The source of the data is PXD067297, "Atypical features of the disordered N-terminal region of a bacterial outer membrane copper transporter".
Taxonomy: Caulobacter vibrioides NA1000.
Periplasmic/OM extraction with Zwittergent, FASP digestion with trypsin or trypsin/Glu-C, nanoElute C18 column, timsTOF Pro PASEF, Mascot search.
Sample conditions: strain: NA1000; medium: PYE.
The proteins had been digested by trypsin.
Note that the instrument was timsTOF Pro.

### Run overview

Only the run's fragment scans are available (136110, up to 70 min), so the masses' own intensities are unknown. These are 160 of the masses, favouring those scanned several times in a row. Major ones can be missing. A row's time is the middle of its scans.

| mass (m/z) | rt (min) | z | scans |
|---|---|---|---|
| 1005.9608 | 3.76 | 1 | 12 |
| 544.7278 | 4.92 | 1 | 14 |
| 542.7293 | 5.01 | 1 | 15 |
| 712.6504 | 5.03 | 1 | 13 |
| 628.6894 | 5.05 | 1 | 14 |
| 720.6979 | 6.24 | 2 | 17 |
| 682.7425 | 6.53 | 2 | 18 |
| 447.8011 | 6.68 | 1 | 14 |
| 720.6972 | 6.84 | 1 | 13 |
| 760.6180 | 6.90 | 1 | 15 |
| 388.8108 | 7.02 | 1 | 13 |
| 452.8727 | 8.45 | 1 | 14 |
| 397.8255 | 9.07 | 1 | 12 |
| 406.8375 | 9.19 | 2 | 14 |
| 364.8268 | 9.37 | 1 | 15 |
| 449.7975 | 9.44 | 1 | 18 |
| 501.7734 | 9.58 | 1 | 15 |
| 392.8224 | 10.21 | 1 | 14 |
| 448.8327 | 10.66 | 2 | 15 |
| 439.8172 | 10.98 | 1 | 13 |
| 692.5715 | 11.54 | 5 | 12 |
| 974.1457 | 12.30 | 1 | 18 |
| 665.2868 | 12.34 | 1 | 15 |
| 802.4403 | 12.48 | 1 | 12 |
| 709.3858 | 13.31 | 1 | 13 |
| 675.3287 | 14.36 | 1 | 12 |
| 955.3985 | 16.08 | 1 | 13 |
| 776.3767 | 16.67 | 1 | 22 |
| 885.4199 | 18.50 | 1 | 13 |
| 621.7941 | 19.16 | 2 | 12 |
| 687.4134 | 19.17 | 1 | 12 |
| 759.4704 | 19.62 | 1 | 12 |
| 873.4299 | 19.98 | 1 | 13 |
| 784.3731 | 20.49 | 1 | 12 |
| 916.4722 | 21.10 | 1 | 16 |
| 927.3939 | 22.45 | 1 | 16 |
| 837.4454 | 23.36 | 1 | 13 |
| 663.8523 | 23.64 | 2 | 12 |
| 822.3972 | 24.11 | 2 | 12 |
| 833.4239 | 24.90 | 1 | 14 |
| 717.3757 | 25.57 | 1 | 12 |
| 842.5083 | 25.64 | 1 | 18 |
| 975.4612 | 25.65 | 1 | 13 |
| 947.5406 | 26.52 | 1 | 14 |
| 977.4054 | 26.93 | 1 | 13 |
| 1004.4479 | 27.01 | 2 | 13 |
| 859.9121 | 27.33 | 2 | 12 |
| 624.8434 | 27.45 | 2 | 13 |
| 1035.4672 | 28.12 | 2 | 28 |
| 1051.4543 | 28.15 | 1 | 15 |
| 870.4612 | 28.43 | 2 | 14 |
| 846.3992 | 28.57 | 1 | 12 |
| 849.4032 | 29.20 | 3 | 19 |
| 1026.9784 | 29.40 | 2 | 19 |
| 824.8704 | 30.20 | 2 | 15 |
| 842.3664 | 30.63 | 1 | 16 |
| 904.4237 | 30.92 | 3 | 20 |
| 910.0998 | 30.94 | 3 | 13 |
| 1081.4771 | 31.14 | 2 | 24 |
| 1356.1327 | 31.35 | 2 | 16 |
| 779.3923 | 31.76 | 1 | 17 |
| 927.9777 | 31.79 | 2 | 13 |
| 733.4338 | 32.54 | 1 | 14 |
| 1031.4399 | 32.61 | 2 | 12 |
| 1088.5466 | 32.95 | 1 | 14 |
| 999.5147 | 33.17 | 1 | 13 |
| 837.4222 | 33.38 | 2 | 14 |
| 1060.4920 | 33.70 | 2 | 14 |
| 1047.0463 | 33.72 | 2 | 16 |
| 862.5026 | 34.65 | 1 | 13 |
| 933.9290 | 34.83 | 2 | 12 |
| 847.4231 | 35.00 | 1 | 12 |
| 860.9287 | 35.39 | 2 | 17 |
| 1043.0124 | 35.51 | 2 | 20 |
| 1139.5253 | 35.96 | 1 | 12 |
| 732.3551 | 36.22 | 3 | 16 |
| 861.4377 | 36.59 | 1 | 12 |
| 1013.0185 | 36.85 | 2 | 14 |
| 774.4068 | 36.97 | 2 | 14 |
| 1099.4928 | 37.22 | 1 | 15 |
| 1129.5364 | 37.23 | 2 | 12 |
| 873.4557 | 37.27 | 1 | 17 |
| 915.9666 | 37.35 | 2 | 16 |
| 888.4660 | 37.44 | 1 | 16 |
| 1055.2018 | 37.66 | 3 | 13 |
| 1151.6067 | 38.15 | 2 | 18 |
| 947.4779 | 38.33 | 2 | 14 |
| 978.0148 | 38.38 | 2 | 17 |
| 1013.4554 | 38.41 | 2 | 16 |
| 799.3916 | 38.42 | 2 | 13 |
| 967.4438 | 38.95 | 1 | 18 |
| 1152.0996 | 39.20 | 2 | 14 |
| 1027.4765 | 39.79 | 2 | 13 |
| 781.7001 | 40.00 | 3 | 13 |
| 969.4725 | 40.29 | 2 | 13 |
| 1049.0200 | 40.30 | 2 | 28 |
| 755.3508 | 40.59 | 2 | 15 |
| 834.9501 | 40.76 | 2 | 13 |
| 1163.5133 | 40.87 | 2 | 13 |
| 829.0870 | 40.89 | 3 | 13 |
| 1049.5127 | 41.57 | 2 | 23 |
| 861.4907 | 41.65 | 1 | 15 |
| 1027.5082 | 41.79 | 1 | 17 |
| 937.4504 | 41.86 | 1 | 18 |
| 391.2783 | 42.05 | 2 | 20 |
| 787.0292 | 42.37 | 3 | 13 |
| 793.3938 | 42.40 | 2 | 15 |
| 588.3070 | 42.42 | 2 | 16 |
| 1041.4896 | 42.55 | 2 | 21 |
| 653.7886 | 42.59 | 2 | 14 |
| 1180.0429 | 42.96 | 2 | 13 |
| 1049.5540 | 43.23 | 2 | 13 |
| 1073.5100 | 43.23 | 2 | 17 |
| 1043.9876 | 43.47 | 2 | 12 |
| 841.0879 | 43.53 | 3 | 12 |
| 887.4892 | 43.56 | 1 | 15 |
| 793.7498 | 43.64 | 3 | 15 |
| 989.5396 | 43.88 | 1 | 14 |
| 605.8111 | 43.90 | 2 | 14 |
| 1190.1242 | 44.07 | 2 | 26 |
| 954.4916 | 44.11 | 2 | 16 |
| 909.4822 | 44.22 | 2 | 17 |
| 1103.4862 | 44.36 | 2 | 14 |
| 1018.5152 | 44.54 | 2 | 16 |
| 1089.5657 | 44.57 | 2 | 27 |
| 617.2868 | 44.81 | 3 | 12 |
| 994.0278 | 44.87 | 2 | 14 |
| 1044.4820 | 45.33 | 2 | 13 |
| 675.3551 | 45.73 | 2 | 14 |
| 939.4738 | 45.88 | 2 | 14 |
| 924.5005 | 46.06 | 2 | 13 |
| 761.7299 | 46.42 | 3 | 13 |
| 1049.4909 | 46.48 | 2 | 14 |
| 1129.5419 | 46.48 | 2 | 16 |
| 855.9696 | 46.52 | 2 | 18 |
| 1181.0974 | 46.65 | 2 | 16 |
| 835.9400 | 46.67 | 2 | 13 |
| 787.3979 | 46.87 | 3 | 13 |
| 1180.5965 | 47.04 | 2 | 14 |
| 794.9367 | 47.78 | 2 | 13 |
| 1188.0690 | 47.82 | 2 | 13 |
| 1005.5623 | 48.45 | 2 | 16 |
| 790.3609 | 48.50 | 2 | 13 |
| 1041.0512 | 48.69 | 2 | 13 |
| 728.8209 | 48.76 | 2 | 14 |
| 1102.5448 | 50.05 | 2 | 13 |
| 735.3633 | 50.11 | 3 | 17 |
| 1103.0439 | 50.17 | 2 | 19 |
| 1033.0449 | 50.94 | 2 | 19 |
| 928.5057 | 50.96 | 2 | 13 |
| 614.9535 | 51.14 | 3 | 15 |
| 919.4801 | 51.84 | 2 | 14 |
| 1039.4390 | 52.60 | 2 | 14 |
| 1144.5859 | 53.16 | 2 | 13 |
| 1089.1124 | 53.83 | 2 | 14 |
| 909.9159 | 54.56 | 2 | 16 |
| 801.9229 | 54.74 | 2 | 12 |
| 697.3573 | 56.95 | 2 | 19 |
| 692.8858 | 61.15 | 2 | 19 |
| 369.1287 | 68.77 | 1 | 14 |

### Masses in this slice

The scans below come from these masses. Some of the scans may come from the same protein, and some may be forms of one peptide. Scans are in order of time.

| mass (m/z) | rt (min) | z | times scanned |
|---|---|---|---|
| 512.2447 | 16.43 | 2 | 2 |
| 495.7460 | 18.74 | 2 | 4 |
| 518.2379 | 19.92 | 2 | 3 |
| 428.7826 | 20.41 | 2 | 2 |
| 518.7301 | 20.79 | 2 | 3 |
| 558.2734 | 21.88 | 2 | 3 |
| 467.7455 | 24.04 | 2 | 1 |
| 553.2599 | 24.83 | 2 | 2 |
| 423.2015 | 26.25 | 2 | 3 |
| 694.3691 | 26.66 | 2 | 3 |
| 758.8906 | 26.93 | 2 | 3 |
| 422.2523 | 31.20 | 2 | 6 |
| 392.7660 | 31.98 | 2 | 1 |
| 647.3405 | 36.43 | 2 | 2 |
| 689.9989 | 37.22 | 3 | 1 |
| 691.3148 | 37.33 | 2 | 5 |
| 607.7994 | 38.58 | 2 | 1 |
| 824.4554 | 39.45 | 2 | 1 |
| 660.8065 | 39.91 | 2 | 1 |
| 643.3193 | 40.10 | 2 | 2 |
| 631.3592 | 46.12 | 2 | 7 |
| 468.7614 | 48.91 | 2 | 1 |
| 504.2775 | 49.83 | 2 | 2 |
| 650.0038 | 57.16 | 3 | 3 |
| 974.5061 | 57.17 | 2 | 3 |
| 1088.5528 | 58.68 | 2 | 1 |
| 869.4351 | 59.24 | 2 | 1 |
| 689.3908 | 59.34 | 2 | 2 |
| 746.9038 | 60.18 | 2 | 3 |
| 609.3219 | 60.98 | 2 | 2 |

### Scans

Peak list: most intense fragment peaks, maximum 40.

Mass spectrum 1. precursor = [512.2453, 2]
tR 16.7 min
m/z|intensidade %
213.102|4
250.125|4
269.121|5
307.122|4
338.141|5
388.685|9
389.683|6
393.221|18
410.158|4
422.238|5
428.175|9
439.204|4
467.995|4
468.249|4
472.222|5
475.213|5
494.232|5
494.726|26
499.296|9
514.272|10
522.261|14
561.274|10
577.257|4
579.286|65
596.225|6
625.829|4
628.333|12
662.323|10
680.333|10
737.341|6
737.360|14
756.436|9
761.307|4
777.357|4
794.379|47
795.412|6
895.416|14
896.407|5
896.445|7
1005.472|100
Peak assignments:
  393.221 y3
  522.261 y4
  579.286 y5
  680.333 y6
  737.360 y7
  794.379 y8
  895.416 y9
  662.323 y6-H2O
  777.357 y8-NH3
  388.685 y8-H2O(2+)
  439.204 y9-H2O(2+)
  269.121 b3-H2O
  428.175 b5-NH3
  761.307 b8-NH3
Rank 1: QTGGTGQ[+0.9840]FAR (confident)
Source protein: Elongation factor G (fusA, B8H414)

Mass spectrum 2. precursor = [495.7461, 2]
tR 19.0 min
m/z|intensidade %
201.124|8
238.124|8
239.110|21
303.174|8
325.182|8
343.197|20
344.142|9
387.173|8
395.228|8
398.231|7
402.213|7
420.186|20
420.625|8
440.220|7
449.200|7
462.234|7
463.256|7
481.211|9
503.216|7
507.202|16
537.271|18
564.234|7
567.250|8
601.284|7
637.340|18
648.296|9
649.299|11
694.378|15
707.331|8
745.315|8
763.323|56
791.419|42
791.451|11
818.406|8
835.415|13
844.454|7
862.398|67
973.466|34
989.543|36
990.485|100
Peak assignments:
  420.186 y3
  648.296 y5
  763.323 y6
  862.398 y7
  343.197 b3
  835.415 b7
  239.110 y2-H2O
  745.315 y6-H2O
  325.182 b3-H2O
  990.485 p
  344.142 int DID
Rank 1: KVDIDYTH (confident)
Source protein: Elongation factor G (fusA, B8H414)

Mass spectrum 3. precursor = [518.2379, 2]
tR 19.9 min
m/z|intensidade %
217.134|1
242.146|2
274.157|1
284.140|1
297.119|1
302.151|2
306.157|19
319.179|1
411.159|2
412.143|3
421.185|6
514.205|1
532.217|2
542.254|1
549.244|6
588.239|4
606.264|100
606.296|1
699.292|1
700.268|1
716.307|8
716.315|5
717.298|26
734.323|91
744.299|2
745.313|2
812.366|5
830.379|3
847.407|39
Peak assignments:
  306.157 y2
  421.185 y3
  549.244 y4
  606.264 y5
  734.323 y6
  847.407 y7
  302.151 b3
  532.217 y4-NH3
  716.315 y6-H2O
  717.298 y6-NH3
  830.379 y7-NH3
  284.140 b3-H2O
  274.157 a3
Rank 1: GMIQGQDMR (confident)
Source protein: Elongation factor G (fusA, B8H414)

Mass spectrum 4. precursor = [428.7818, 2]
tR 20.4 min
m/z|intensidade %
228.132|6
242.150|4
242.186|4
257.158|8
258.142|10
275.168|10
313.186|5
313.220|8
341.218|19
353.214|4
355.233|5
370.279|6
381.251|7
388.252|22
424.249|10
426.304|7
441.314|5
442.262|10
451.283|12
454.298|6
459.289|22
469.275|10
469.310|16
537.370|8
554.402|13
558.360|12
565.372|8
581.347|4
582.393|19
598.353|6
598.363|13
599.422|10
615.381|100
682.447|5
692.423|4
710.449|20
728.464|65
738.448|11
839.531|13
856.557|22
Peak assignments:
  275.168 y2
  388.252 y3
  459.289 y4
  558.360 y5
  615.381 y6
  728.464 y7
  242.186 b2
  469.310 b5
  582.393 b6
  710.449 b7
  257.158 y2-H2O
  258.142 y2-NH3
  442.262 y4-NH3
  598.353 y6-NH3
  381.251 b4-NH3
  565.372 b6-NH3
  441.314 a5
  554.402 a6
  856.557 p
  228.132 int GVA
  242.150 int LQ
  313.186 int ALQ
  341.218 int LGVA
Rank 1: KLGVALQK (confident)
Source protein: Elongation factor G (fusA, B8H414)

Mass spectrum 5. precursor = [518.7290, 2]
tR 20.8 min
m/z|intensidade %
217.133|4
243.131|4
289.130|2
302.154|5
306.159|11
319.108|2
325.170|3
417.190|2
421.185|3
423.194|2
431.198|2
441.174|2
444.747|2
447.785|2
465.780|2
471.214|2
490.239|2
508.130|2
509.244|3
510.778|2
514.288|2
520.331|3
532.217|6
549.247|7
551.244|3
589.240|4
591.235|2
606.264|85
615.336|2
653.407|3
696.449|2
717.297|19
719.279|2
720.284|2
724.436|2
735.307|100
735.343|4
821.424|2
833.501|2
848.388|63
Against scan 3, this peptide measures about 0.98 Da heavier. The peaks in common include that scan's b3, y2, y3, y4 and y5. Moved by the same mass: scan 3's y6 to 735.307, y7 to 848.388.
Peak assignments:
  306.159 y2
  421.185 y3
  549.247 y4
  606.264 y5
  735.307 y6
  848.388 y7
  302.154 b3
  431.198 b4
  289.130 y2-NH3
  532.217 y4-NH3
  589.240 y5-NH3
  717.297 y6-H2O
Rank 1: GMIQ[+0.9840]GQDMR (confident)
Source protein: Elongation factor G (fusA, B8H414)

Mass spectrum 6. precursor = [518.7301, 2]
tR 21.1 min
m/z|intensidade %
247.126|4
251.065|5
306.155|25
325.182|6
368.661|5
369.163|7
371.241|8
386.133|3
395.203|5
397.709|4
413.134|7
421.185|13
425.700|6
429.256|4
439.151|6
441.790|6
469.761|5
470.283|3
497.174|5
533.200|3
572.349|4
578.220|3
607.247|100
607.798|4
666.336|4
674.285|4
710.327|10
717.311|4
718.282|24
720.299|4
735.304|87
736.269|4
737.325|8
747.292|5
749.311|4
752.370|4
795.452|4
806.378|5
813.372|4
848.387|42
The same precursor as scan 5 and at about the same time. A modification may sit on another residue here, which would move the fragments between the two sites. The peaks in common include scan 5's y2, y3, y6 and y7.
Peak assignments:
  306.155 y2
  421.185 y3
  607.247 y5
  735.304 y6
  848.387 y7
  533.200 y4-NH3
  718.282 y6-NH3
Rank 1: GMIQGQ[+0.9840]DMR (confident)
Source protein: Elongation factor G (fusA, B8H414)

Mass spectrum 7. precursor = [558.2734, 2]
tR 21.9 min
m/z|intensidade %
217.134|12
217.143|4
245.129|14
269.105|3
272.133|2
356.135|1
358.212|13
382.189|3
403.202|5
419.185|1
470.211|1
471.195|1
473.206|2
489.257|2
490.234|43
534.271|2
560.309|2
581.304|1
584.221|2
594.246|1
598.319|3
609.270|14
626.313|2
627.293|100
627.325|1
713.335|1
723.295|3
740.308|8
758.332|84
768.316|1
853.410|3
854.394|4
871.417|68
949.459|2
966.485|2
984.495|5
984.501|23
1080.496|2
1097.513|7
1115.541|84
Peak assignments:
  403.202 y3
  490.234 y4
  627.293 y5
  758.332 y6
  871.417 y7
  984.501 y8
  245.129 b2
  358.212 b3
  489.257 b4
  626.313 b5
  713.335 b6
  272.133 y2-NH3
  473.206 y4-NH3
  853.410 y7-H2O
  854.394 y7-NH3
  966.485 y8-H2O
  217.134 a2
  598.319 a5
  1115.541 p
  269.105 int MH
  356.135 int MHS
  382.189 int LMH
Rank 1: MLLMHSNNR (confident)
Source protein: Elongation factor G (fusA, B8H414)

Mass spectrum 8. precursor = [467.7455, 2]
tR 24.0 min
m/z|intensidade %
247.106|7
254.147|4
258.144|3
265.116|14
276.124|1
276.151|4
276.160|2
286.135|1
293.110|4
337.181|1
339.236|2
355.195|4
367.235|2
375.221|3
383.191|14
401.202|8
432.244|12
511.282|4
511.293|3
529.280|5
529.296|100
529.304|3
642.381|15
Peak assignments:
  276.151 y2
  375.221 y3
  432.244 y4
  529.296 y5
  642.381 y6
  293.110 b2
  258.144 y2-H2O
  265.116 a2
  254.147 int PGV
  367.235 int IPGV
  383.191 int PGVQ[+0.9840]
Rank 1: EYIPGVQ[+0.9840]K (confident)
Source protein: Elongation factor G (fusA, B8H414)

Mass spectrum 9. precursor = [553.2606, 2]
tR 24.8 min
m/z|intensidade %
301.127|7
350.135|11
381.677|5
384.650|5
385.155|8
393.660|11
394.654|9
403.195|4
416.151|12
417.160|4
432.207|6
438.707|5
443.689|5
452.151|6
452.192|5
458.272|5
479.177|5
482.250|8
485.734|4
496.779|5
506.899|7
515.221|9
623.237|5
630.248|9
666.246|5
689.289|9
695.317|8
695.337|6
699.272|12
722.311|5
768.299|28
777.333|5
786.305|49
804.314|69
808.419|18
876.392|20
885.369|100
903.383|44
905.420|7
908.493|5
Peak assignments:
  301.127 b2
  416.151 b3
  515.221 b4
  630.248 b5
  804.314 b7
  903.383 b8
  452.192 b8(2+)
  699.272 b6-H2O
  350.135 b6-H2O(2+)
  786.305 b7-H2O
  393.660 b7-H2O(2+)
  885.369 b8-H2O
  417.160 int DVDS
Rank 1: YHDVDSSVLA (confident)
Source protein: Elongation factor G (fusA, B8H414)

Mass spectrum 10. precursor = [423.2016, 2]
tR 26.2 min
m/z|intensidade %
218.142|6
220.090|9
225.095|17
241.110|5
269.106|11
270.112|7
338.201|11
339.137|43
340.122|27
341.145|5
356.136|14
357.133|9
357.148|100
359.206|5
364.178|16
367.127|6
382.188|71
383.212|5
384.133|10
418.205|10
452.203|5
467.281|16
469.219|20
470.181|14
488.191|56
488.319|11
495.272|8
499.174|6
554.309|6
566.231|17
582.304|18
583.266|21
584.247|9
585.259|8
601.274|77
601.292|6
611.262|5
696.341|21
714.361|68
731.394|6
Against scan 7, the neutral mass is about 270.14 Da lighter. Shifted by that mass: that scan's y4 to 220.090 (y2 here), y5 to 357.148 (y3 here), y6 to 488.191 (y4 here), y7 to 601.274 (y5 here), y8 to 714.361 (y6 here).
Peak assignments:
  220.090 y2
  357.148 y3
  488.191 y4
  601.274 y5
  714.361 y6
  339.137 y3-H2O
  340.122 y3-NH3
  470.181 y4-H2O
  583.266 y5-H2O
  584.247 y5-NH3
  696.341 y6-H2O
  225.095 int HS
  241.110 int MH-CO
  269.106 int MH
  356.136 int MHS
  382.188 int LMH
  469.219 int LMHS
  495.272 int LLMH
Rank 1: MLLMHSN (confident)
Source protein: Elongation factor G (fusA, B8H414)

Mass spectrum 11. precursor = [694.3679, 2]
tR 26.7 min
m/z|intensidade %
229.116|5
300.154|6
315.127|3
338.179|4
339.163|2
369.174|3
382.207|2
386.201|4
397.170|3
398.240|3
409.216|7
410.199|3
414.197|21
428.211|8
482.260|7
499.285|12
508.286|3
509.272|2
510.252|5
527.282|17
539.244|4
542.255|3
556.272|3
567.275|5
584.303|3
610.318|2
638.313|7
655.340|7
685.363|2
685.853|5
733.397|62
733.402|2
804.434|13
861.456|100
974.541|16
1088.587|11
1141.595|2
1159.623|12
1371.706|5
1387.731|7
Peak assignments:
  338.179 y2
  409.216 y3
  508.286 y4
  733.397 y6
  804.434 y7
  861.456 y8
  974.541 y9
  1088.587 y10
  1159.623 y11
  229.116 b2
  300.154 b3
  414.197 b4
  527.282 b5
  584.303 b6
  655.340 b7
  397.170 b4-NH3
  509.272 b5-H2O
  510.252 b5-NH3
  567.275 b6-NH3
  638.313 b7-NH3
  386.201 a4
  499.285 a5
  685.363 p-H2O(2+)
  685.853 p-NH3(2+)
  1387.731 p
  315.127 int EAN
  428.211 int EANI
Rank 1: VEANIGAPQVAYR (confident)
Source protein: Elongation factor G (fusA, B8H414)

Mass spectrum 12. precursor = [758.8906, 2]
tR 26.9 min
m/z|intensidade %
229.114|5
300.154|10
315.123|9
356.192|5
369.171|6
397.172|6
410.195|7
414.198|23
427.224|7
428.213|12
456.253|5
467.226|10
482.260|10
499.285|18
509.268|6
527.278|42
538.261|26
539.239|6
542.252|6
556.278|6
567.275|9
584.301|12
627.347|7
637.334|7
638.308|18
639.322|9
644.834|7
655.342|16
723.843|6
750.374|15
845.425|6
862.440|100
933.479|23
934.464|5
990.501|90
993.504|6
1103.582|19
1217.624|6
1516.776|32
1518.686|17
Compared with scan 11, the neutral mass is about 129.05 Da heavier. Recurring here: that scan's b2, b3, b4, b5, b6 and b7. Moved by the same mass: scan 11's y2 to 467.226 (y3 here), y3 to 538.261 (y4 here), y4 to 637.334 (y5 here), y6 to 862.440 (y7 here), y7 to 933.479 (y8 here).
Peak assignments:
  467.226 y3
  538.261 y4
  637.334 y5
  862.440 y7
  933.479 y8
  990.501 y9
  1103.582 y10
  1217.624 y11
  644.834 y12(2+)
  229.114 b2
  300.154 b3
  414.198 b4
  527.278 b5
  584.301 b6
  655.342 b7
  845.425 y7-NH3
  397.172 b4-NH3
  509.268 b5-H2O
  567.275 b6-NH3
  638.308 b7-NH3
  499.285 a5
  627.347 a7
  750.374 p-NH3(2+)
  1516.776 p
  356.192 int ANIG
  428.213 int EANI
Rank 1: VEANIGAPQVAYRE (confident)
Source protein: Elongation factor G (fusA, B8H414)

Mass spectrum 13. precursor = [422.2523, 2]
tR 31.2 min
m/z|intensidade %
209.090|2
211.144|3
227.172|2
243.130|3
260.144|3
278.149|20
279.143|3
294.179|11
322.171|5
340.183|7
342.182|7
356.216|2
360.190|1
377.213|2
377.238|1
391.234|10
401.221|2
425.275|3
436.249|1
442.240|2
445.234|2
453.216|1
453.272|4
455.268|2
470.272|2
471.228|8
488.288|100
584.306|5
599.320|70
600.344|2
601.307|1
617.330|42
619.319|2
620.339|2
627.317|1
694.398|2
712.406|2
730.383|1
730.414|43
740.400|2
Peak assignments:
  278.149 y2
  391.234 y3
  488.288 y4
  617.330 y5
  730.414 y6
  227.172 b2
  356.216 b3
  453.272 b4
  260.144 y2-H2O
  599.320 y5-H2O
  712.406 y6-H2O
  425.275 a4
  211.144 int PI
  243.130 int LE
  340.183 int LEP
  342.182 int PIM
  471.228 int EPIM
Rank 1: LLEPIMK (confident)
Source protein: Elongation factor G (fusA, B8H414)

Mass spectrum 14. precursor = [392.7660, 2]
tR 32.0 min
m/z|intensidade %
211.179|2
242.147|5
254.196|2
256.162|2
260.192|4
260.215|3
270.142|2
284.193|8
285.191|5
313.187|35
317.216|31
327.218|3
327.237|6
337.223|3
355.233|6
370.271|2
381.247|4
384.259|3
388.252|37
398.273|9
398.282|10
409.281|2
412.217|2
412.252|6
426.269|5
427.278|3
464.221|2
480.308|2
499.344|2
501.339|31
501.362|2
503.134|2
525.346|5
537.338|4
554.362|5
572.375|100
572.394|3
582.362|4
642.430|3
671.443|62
Peak assignments:
  260.192 y2
  317.216 y3
  388.252 y4
  501.339 y5
  572.375 y6
  671.443 y7
  284.193 b3
  525.346 b6
  384.259 p-NH3(2+)
  242.147 int LAG
  313.187 int ALAG
  355.233 int VALA
Rank 1: IVALAGLK (confident)
Source protein: Elongation factor G (fusA, B8H414)

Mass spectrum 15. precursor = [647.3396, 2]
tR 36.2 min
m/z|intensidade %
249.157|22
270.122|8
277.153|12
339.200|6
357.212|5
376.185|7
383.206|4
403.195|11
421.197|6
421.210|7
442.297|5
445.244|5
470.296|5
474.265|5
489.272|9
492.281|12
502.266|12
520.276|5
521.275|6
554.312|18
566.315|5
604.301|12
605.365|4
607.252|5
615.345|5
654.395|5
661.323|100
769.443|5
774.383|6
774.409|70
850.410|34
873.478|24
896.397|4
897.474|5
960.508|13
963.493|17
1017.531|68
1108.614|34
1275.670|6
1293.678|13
Peak assignments:
  489.272 y4
  604.301 y5
  661.323 y6
  774.409 y7
  873.478 y8
  960.508 y9
  1017.531 y10
  277.153 b2
  421.210 b4
  520.276 b5
  403.195 b4-H2O
  502.266 b5-H2O
  615.345 b6-H2O
  249.157 a2
  492.281 a5
  1293.678 p
  357.212 int LGSV
Rank 1: YLGSVIGDLNSR (confident)
Source protein: Elongation factor G (fusA, B8H414)

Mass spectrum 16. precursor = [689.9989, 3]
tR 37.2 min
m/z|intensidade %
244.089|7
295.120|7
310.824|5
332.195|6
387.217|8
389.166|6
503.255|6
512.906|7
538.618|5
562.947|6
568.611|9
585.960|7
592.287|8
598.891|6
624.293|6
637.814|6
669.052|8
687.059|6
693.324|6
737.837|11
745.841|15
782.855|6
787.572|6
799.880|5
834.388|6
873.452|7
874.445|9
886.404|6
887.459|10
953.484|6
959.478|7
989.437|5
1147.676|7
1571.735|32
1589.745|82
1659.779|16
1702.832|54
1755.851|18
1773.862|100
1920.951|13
Peak assignments:
  745.841 b14(2+)
  1589.745 b15
  1702.832 b16
  1773.862 b17
  1920.951 b18
  592.287 b11-H2O(2+)
  693.324 b13-H2O(2+)
  1571.735 b15-H2O
  1755.851 b17-H2O
  332.195 int LAF
  389.166 int VDSS
Rank 1: ATLTDGKYHDVDSSVLAFE (unlikely)
Source protein: Elongation factor G (fusA, B8H414), if the peptide is right

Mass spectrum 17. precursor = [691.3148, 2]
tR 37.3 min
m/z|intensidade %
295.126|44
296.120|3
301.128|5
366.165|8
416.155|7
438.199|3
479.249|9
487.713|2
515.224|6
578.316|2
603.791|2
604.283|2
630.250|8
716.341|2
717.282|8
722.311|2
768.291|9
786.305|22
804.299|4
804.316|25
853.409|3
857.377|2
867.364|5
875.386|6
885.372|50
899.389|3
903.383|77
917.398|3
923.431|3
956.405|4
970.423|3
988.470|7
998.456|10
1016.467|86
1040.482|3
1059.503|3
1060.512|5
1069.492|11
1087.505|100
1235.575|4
Compared with scan 9, the neutral mass is about 276.11 Da heavier. Shared peaks include that scan's b2, b3, b4, b5, b7 and b8.
Peak assignments:
  295.126 y2
  366.165 y3
  479.249 y4
  578.316 y5
  301.128 b2
  416.155 b3
  515.224 b4
  630.250 b5
  717.282 b6
  804.316 b7
  903.383 b8
  1016.467 b9
  1087.505 b10
  786.305 b7-H2O
  885.372 b8-H2O
  998.456 b9-H2O
  1069.492 b10-H2O
  875.386 a8
  988.470 a9
  1059.503 a10
Rank 1: YHDVDSSVLAFE (confident)
Source protein: Elongation factor G (fusA, B8H414)

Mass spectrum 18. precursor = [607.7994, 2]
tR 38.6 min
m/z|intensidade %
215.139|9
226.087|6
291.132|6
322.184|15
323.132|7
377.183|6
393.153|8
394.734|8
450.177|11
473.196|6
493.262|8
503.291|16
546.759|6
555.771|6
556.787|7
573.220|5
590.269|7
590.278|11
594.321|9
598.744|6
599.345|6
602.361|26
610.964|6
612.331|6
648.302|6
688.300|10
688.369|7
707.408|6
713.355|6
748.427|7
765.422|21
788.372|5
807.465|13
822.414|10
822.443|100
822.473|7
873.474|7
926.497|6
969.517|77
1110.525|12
Peak assignments:
  503.291 y4
  602.361 y5
  765.422 y6
  822.443 y7
  969.517 y8
  393.153 b3
  450.177 b4
  215.139 int TL
  377.183 int YVN
Rank 1: NMFGYVNTLR (confident)
Source protein: Elongation factor G (fusA, B8H414)

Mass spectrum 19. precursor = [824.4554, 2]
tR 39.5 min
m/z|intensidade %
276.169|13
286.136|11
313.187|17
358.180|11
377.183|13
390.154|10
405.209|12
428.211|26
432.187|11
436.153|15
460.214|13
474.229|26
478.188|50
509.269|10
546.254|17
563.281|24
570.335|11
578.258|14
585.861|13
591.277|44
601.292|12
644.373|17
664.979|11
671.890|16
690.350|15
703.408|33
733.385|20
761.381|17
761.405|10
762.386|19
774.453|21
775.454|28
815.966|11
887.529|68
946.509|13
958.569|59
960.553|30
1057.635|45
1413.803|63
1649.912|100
Peak assignments:
  276.169 y2
  405.209 y3
  703.408 y6
  774.453 y7
  887.529 y8
  958.569 y9
  1057.635 y10
  585.861 y11(2+)
  671.890 y13(2+)
  1413.803 y14
  478.188 b5
  591.277 b6
  690.350 b7
  761.381 b8
  563.281 a6
  733.385 a8
  313.187 int ALAG
Rank 1: AYAGDIVALAGLKETR (confident)
Source protein: Elongation factor G (fusA, B8H414)

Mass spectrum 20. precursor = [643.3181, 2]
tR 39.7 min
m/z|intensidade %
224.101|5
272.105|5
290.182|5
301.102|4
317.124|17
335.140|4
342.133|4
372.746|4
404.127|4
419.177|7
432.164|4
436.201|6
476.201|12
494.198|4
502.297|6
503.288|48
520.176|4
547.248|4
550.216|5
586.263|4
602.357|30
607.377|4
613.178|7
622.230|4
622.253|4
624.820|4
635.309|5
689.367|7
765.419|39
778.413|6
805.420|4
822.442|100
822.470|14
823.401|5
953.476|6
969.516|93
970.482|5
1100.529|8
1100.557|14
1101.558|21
Compared with scan 18, this peptide measures about 71.04 Da heavier. The peaks in common include that scan's y4, y5, y6, y7 and y8.
Peak assignments:
  503.288 y4
  602.357 y5
  765.419 y6
  822.442 y7
  969.516 y8
  1100.557 y9
  317.124 b3
  805.420 y7-NH3
Rank 1: ANMFGYVNTLR (confident)
Source protein: Elongation factor G (fusA, B8H414)

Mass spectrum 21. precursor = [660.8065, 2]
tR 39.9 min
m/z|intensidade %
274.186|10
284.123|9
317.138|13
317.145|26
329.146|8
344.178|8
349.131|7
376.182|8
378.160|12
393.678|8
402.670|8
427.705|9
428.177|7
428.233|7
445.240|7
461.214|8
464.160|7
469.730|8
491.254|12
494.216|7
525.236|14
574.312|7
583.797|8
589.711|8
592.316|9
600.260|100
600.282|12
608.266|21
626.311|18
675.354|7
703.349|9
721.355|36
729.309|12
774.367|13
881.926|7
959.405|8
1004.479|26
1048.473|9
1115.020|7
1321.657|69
Peak assignments:
  317.145 y4
  600.260 y7
  729.309 y8
  445.240 b4
  592.316 b5
  721.355 b6
  1004.479 b9
  428.177 y5-H2O
  959.405 y10-H2O
  574.312 b5-H2O
  703.349 b6-H2O
  284.123 int EPG
Rank 1: VMITFEPGEPGSG (probable)
Source protein: Elongation factor G (fusA, B8H414)

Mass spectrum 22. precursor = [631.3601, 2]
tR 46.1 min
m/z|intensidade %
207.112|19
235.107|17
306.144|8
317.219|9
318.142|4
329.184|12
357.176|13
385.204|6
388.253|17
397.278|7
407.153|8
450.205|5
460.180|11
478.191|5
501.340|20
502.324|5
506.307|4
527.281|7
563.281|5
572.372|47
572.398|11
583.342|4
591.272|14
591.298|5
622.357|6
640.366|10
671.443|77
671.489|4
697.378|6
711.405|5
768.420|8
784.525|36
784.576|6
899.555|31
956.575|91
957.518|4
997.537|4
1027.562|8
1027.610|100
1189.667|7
Relative to scan 19, this peptide measures about 386.19 Da lighter. Shared peaks include scan 19's b5 and b6. Moved by the same mass: that scan's y6 to 317.219 (y3 here), y7 to 388.253 (y4 here), y8 to 501.340 (y5 here), y9 to 572.372 (y6 here), y10 to 671.443 (y7 here).
Peak assignments:
  317.219 y3
  388.253 y4
  501.340 y5
  572.372 y6
  671.443 y7
  784.525 y8
  899.555 y9
  956.575 y10
  1027.610 y11
  235.107 b2
  306.144 b3
  478.191 b5
  591.272 b6
  460.180 b5-H2O
  207.112 a2
  563.281 a6
  622.357 p-H2O(2+)
  357.176 int AGDI
  397.278 int IVAL
  407.153 int YAGD
Rank 1: AYAGDIVALAGLK (confident)
Source protein: Elongation factor G (fusA, B8H414)

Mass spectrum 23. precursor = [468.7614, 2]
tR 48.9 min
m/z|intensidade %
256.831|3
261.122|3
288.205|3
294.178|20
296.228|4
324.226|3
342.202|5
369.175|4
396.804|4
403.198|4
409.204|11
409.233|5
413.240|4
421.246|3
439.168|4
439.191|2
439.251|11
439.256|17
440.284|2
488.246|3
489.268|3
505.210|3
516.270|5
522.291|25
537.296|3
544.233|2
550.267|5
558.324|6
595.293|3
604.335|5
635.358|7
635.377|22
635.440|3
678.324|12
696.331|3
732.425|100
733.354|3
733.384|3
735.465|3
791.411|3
Peak assignments:
  294.178 y2
  409.204 y3
  522.291 y4
  635.377 y5
  732.425 y6
  324.226 int PLI
  342.202 int LID
  439.251 int PLID
  489.268 int LIDF
Rank 1: GFPLIDFK (confident)
Source protein: Elongation factor G (fusA, B8H414)

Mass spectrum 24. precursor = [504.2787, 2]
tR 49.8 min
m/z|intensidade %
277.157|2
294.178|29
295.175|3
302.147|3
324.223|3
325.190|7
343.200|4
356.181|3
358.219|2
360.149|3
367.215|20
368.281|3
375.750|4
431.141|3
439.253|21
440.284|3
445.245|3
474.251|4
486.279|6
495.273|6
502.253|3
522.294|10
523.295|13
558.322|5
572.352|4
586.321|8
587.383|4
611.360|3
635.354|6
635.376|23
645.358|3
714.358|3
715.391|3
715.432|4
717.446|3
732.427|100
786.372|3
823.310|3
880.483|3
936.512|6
Compared with scan 23, this peptide measures about 71.03 Da heavier. The peaks in common include scan 23's y2, y4, y5 and y6.
Peak assignments:
  294.178 y2
  522.294 y4
  635.376 y5
  732.427 y6
  936.512 y8
  486.279 b5
  277.157 y2-NH3
  715.391 y6-NH3
  495.273 p-H2O(2+)
  302.147 int GFP
  439.253 int PLID
  586.321 int PLIDF
Rank 1: AGFPLIDFK (confident)
Source protein: Elongation factor G (fusA, B8H414)

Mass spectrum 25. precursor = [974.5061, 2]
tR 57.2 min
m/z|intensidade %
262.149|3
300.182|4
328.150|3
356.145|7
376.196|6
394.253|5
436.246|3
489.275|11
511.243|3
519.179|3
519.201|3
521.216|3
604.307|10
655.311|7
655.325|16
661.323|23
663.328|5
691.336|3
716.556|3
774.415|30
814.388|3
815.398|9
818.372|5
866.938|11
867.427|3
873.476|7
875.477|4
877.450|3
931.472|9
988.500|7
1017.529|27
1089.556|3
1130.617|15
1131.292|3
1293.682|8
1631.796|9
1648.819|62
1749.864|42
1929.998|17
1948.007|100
Compared with scan 15, this peptide measures about 654.33 Da heavier. The peaks in common include scan 15's y4, y5, y6, y7, y8 and y10. Shifted by that mass: that scan's b2 to 931.472 (b8 here).
Peak assignments:
  262.149 y2
  376.196 y3
  489.275 y4
  604.307 y5
  661.323 y6
  774.415 y7
  873.476 y8
  1017.529 y10
  1130.617 y11
  1293.682 y12
  1648.819 y15
  1749.864 y16
  655.325 b6
  931.472 b8
  988.500 b9
  1631.796 y15-NH3
  866.938 y16-NH3(2+)
  1948.007 p
  328.150 int TPE
  356.145 int PEE
Rank 1: VVTPEEYLGSVIGDLNSR (confident)
Source protein: Elongation factor G (fusA, B8H414)

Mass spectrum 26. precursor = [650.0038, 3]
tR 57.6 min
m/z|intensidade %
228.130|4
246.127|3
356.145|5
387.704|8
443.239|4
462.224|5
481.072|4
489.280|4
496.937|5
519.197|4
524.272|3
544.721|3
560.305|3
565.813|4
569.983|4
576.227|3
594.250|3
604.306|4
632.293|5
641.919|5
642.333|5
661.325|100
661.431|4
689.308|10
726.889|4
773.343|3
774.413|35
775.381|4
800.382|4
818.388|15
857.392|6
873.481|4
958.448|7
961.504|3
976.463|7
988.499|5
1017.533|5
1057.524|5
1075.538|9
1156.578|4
The same neutral mass as scan 25, at another charge and at about the same time. The peaks in common include that scan's b9, y4, y5, y6, y7, y8 and y10.
Peak assignments:
  489.280 y4
  604.306 y5
  661.325 y6
  774.413 y7
  873.481 y8
  1017.533 y10
  565.813 y11(2+)
  818.388 b7
  988.499 b9
  1075.538 b10
  800.382 b7-H2O
  1057.524 b10-H2O
  1156.578 b11-H2O
  356.145 int PEE
  632.293 int PEEYL
Rank 1: VVTPEEYLGSVIGDLNSR (probable)
Source protein: Elongation factor G (fusA, B8H414)

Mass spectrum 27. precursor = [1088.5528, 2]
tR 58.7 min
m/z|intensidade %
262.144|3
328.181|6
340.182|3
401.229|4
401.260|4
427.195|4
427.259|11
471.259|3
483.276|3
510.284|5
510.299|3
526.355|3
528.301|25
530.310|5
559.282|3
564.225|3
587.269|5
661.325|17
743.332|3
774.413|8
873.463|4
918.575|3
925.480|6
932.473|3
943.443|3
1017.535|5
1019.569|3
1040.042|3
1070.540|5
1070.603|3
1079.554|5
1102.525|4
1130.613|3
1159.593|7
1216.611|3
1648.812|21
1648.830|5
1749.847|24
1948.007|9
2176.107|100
Compared with scan 25, this peptide measures about 228.09 Da heavier. Shared peaks include that scan's y6, y7, y8, y10, y11, y15 and y16. Moved by the same mass: scan 25's b9 to 1216.611 (b11 here).
Peak assignments:
  661.325 y6
  774.413 y7
  873.463 y8
  1017.535 y10
  1130.613 y11
  1648.812 y15
  1749.847 y16
  1948.007 y18
  328.181 b3
  427.259 b4
  528.301 b5
  1159.593 b10
  1216.611 b11
  471.259 y4-H2O
  587.269 y5-NH3
  510.299 b5-H2O
  1079.554 p-H2O(2+)
  2176.107 p
Rank 1: VEVVTPEEYLGSVIGDLNSR (confident)
Source protein: Elongation factor G (fusA, B8H414)

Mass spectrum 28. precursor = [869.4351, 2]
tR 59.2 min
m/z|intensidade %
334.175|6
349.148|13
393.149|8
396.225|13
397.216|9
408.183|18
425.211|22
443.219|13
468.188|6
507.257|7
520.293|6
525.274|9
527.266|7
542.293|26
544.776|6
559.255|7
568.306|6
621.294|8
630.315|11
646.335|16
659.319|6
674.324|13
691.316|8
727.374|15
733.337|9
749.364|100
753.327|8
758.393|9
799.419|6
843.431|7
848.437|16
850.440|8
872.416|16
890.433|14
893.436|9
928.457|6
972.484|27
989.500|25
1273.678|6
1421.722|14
Peak assignments:
  468.188 y4
  749.364 y7
  848.437 y8
  443.219 b5
  542.293 b6
  727.374 b8
  890.433 b9
  989.500 b10
  425.211 b5-H2O
  525.274 b6-NH3
  872.416 b9-H2O
  972.484 b10-NH3
  334.175 int AYV
  349.148 int NAY
  396.225 int PLAN
  527.266 int PLANM
Rank 1: GNATVVNAYVPLANMFG (probable)
Source protein: Elongation factor G (fusA, B8H414)

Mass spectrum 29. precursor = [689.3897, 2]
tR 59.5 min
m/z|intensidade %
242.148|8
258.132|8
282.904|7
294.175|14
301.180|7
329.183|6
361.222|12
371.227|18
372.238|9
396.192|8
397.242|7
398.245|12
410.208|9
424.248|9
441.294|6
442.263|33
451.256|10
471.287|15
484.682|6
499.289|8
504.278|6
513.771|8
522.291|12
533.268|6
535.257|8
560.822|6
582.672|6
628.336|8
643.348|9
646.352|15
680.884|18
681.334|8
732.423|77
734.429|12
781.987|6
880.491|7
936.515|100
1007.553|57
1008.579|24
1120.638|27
Compared with scan 24, this peptide measures about 370.22 Da heavier. Recurring here: that scan's y2, y4, y6 and y8.
Peak assignments:
  294.175 y2
  522.291 y4
  732.423 y6
  936.515 y8
  1007.553 y9
  504.278 y9(2+)
  1120.638 y10
  560.822 y10(2+)
  371.227 b4
  442.263 b5
  499.289 b6
  646.352 b7
  424.248 b5-H2O
  628.336 b7-H2O
  471.287 a6
  680.884 p-NH3(2+)
  242.148 int LAG
Rank 1: SGLLAGFPLIDFK (confident)
Source protein: Elongation factor G (fusA, B8H414)

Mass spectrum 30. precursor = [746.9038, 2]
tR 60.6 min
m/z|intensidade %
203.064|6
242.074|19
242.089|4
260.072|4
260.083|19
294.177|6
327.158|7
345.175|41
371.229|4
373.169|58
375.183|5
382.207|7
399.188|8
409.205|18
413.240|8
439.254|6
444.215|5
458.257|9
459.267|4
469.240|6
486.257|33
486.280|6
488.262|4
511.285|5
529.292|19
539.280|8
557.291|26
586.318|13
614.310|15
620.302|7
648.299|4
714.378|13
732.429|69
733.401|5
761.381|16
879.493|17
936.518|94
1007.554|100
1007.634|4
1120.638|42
Relative to scan 29, this peptide measures about 115.03 Da heavier. Shared peaks include that scan's y2, y6, y8, y9 and y10. Shifted by that mass: scan 29's b4 to 486.257 (b5 here), b5 to 557.291 (b6 here), b6 to 614.310 (b7 here), b7 to 761.381 (b8 here).
Peak assignments:
  294.177 y2
  409.205 y3
  732.429 y6
  879.493 y7
  936.518 y8
  1007.554 y9
  1120.638 y10
  203.064 b2
  260.083 b3
  373.169 b4
  486.257 b5
  557.291 b6
  614.310 b7
  761.381 b8
  242.074 b3-H2O
  539.280 b6-H2O
  345.175 a4
  458.257 a5
  529.292 a6
  586.318 a7
  371.229 int SGLL
  439.254 int PLID
Rank 1: DSGLLAGFPLIDFK (confident)
Source protein: Elongation factor G (fusA, B8H414)

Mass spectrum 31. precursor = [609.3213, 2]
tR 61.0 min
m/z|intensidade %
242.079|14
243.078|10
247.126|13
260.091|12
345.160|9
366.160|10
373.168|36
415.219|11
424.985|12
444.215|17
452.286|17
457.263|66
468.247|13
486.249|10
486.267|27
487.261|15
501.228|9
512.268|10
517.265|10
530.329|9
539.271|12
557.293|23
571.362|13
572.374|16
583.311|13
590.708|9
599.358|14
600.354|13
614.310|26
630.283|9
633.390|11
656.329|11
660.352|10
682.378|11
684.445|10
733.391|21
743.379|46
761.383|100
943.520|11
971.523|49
Against scan 30, the neutral mass is about 275.17 Da lighter. Recurring here: scan 30's b4, b5, b6, b7 and b8. Shifted by that mass: scan 30's y6 to 457.263 (y4 here).
Peak assignments:
  247.126 y2
  457.263 y4
  260.091 b3
  373.168 b4
  486.249 b5
  557.293 b6
  614.310 b7
  761.383 b8
  971.523 b10
  242.079 b3-H2O
  468.247 b5-H2O
  539.271 b6-H2O
  743.379 b8-H2O
  943.520 a10
Rank 1: DSGLLAGFPLID (confident)
Source protein: Elongation factor G (fusA, B8H414)

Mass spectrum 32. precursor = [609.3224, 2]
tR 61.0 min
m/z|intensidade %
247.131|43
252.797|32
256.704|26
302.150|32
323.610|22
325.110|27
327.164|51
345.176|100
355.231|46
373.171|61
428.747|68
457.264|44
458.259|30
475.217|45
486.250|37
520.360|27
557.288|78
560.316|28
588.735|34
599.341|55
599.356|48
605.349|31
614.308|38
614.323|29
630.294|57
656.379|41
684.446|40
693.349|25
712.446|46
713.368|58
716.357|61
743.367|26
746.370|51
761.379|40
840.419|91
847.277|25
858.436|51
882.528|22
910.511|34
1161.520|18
The same precursor as scan 31 and at about the same time. Recurring here: scan 31's b4, b5, b6, b7, b8, y2 and y4.
Peak assignments:
  247.131 y2
  457.264 y4
  373.171 b4
  486.250 b5
  557.288 b6
  614.308 b7
  761.379 b8
  858.436 b9
  743.367 b8-H2O
  840.419 b9-H2O
  345.176 a4
  458.259 a5
  302.150 int GFP
  355.231 int GLLA
Rank 1: DSGLLAGFPLID (confident)
Source protein: Elongation factor G (fusA, B8H414)

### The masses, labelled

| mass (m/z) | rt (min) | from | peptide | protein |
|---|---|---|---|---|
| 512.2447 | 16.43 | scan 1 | QTGGTGQ[+0.9840]FAR | fusA |
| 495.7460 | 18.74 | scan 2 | KVDIDYTH | fusA |
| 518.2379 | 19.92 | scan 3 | GMIQGQDMR | fusA |
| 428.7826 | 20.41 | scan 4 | KLGVALQK | fusA |
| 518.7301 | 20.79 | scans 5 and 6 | GMIQ[+0.9840]GQDMR | fusA |
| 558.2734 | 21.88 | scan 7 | MLLMHSNNR | fusA |
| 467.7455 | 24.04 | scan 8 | EYIPGVQ[+0.9840]K | fusA |
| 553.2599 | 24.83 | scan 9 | YHDVDSSVLA | fusA |
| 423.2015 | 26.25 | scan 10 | MLLMHSN | fusA |
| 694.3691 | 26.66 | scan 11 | VEANIGAPQVAYR | fusA |
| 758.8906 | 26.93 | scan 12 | VEANIGAPQVAYRE | fusA |
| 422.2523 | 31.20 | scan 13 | LLEPIMK | fusA |
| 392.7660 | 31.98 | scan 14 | IVALAGLK | fusA |
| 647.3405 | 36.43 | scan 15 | YLGSVIGDLNSR | fusA |
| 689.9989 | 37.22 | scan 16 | ATLTDGKYHDVDSSVLAFE (only a guess) | fusA, if the peptide is right |
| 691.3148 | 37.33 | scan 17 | YHDVDSSVLAFE | fusA |
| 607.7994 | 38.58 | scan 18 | NMFGYVNTLR | fusA |
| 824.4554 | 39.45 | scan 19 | AYAGDIVALAGLKETR | fusA |
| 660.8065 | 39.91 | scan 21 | VMITFEPGEPGSG | fusA |
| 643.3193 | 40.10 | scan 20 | ANMFGYVNTLR | fusA |
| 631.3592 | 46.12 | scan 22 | AYAGDIVALAGLK | fusA |
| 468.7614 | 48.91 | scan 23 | GFPLIDFK | fusA |
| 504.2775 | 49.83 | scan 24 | AGFPLIDFK | fusA |
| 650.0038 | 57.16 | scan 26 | VVTPEEYLGSVIGDLNSR | fusA |
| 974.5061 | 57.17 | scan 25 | VVTPEEYLGSVIGDLNSR | fusA |
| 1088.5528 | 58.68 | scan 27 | VEVVTPEEYLGSVIGDLNSR | fusA |
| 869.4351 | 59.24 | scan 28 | GNATVVNAYVPLANMFG | fusA |
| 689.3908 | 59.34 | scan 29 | SGLLAGFPLIDFK | fusA |
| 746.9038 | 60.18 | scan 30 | DSGLLAGFPLIDFK | fusA |
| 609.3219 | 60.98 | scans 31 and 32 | DSGLLAGFPLID | fusA |

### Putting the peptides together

- Scans 1, 2, 3, 4, 5, 6, 7, 8, 9, 10, 11, 12, 13, 14, 15, 17, 18, 19, 20, 21, 22, 23, 24, 25, 26, 27, 28, 29, 30, 31 and 32: 27 peptides of Elongation factor G (fusA, B8H414). These scans cover residues 355-363, 369-384, 423-430, 472-485, 490-497, 500-522, 537-544, 551-564, 572-583, 601-627 and 629-660 of its 692 residues. Scan 16 may belong here too.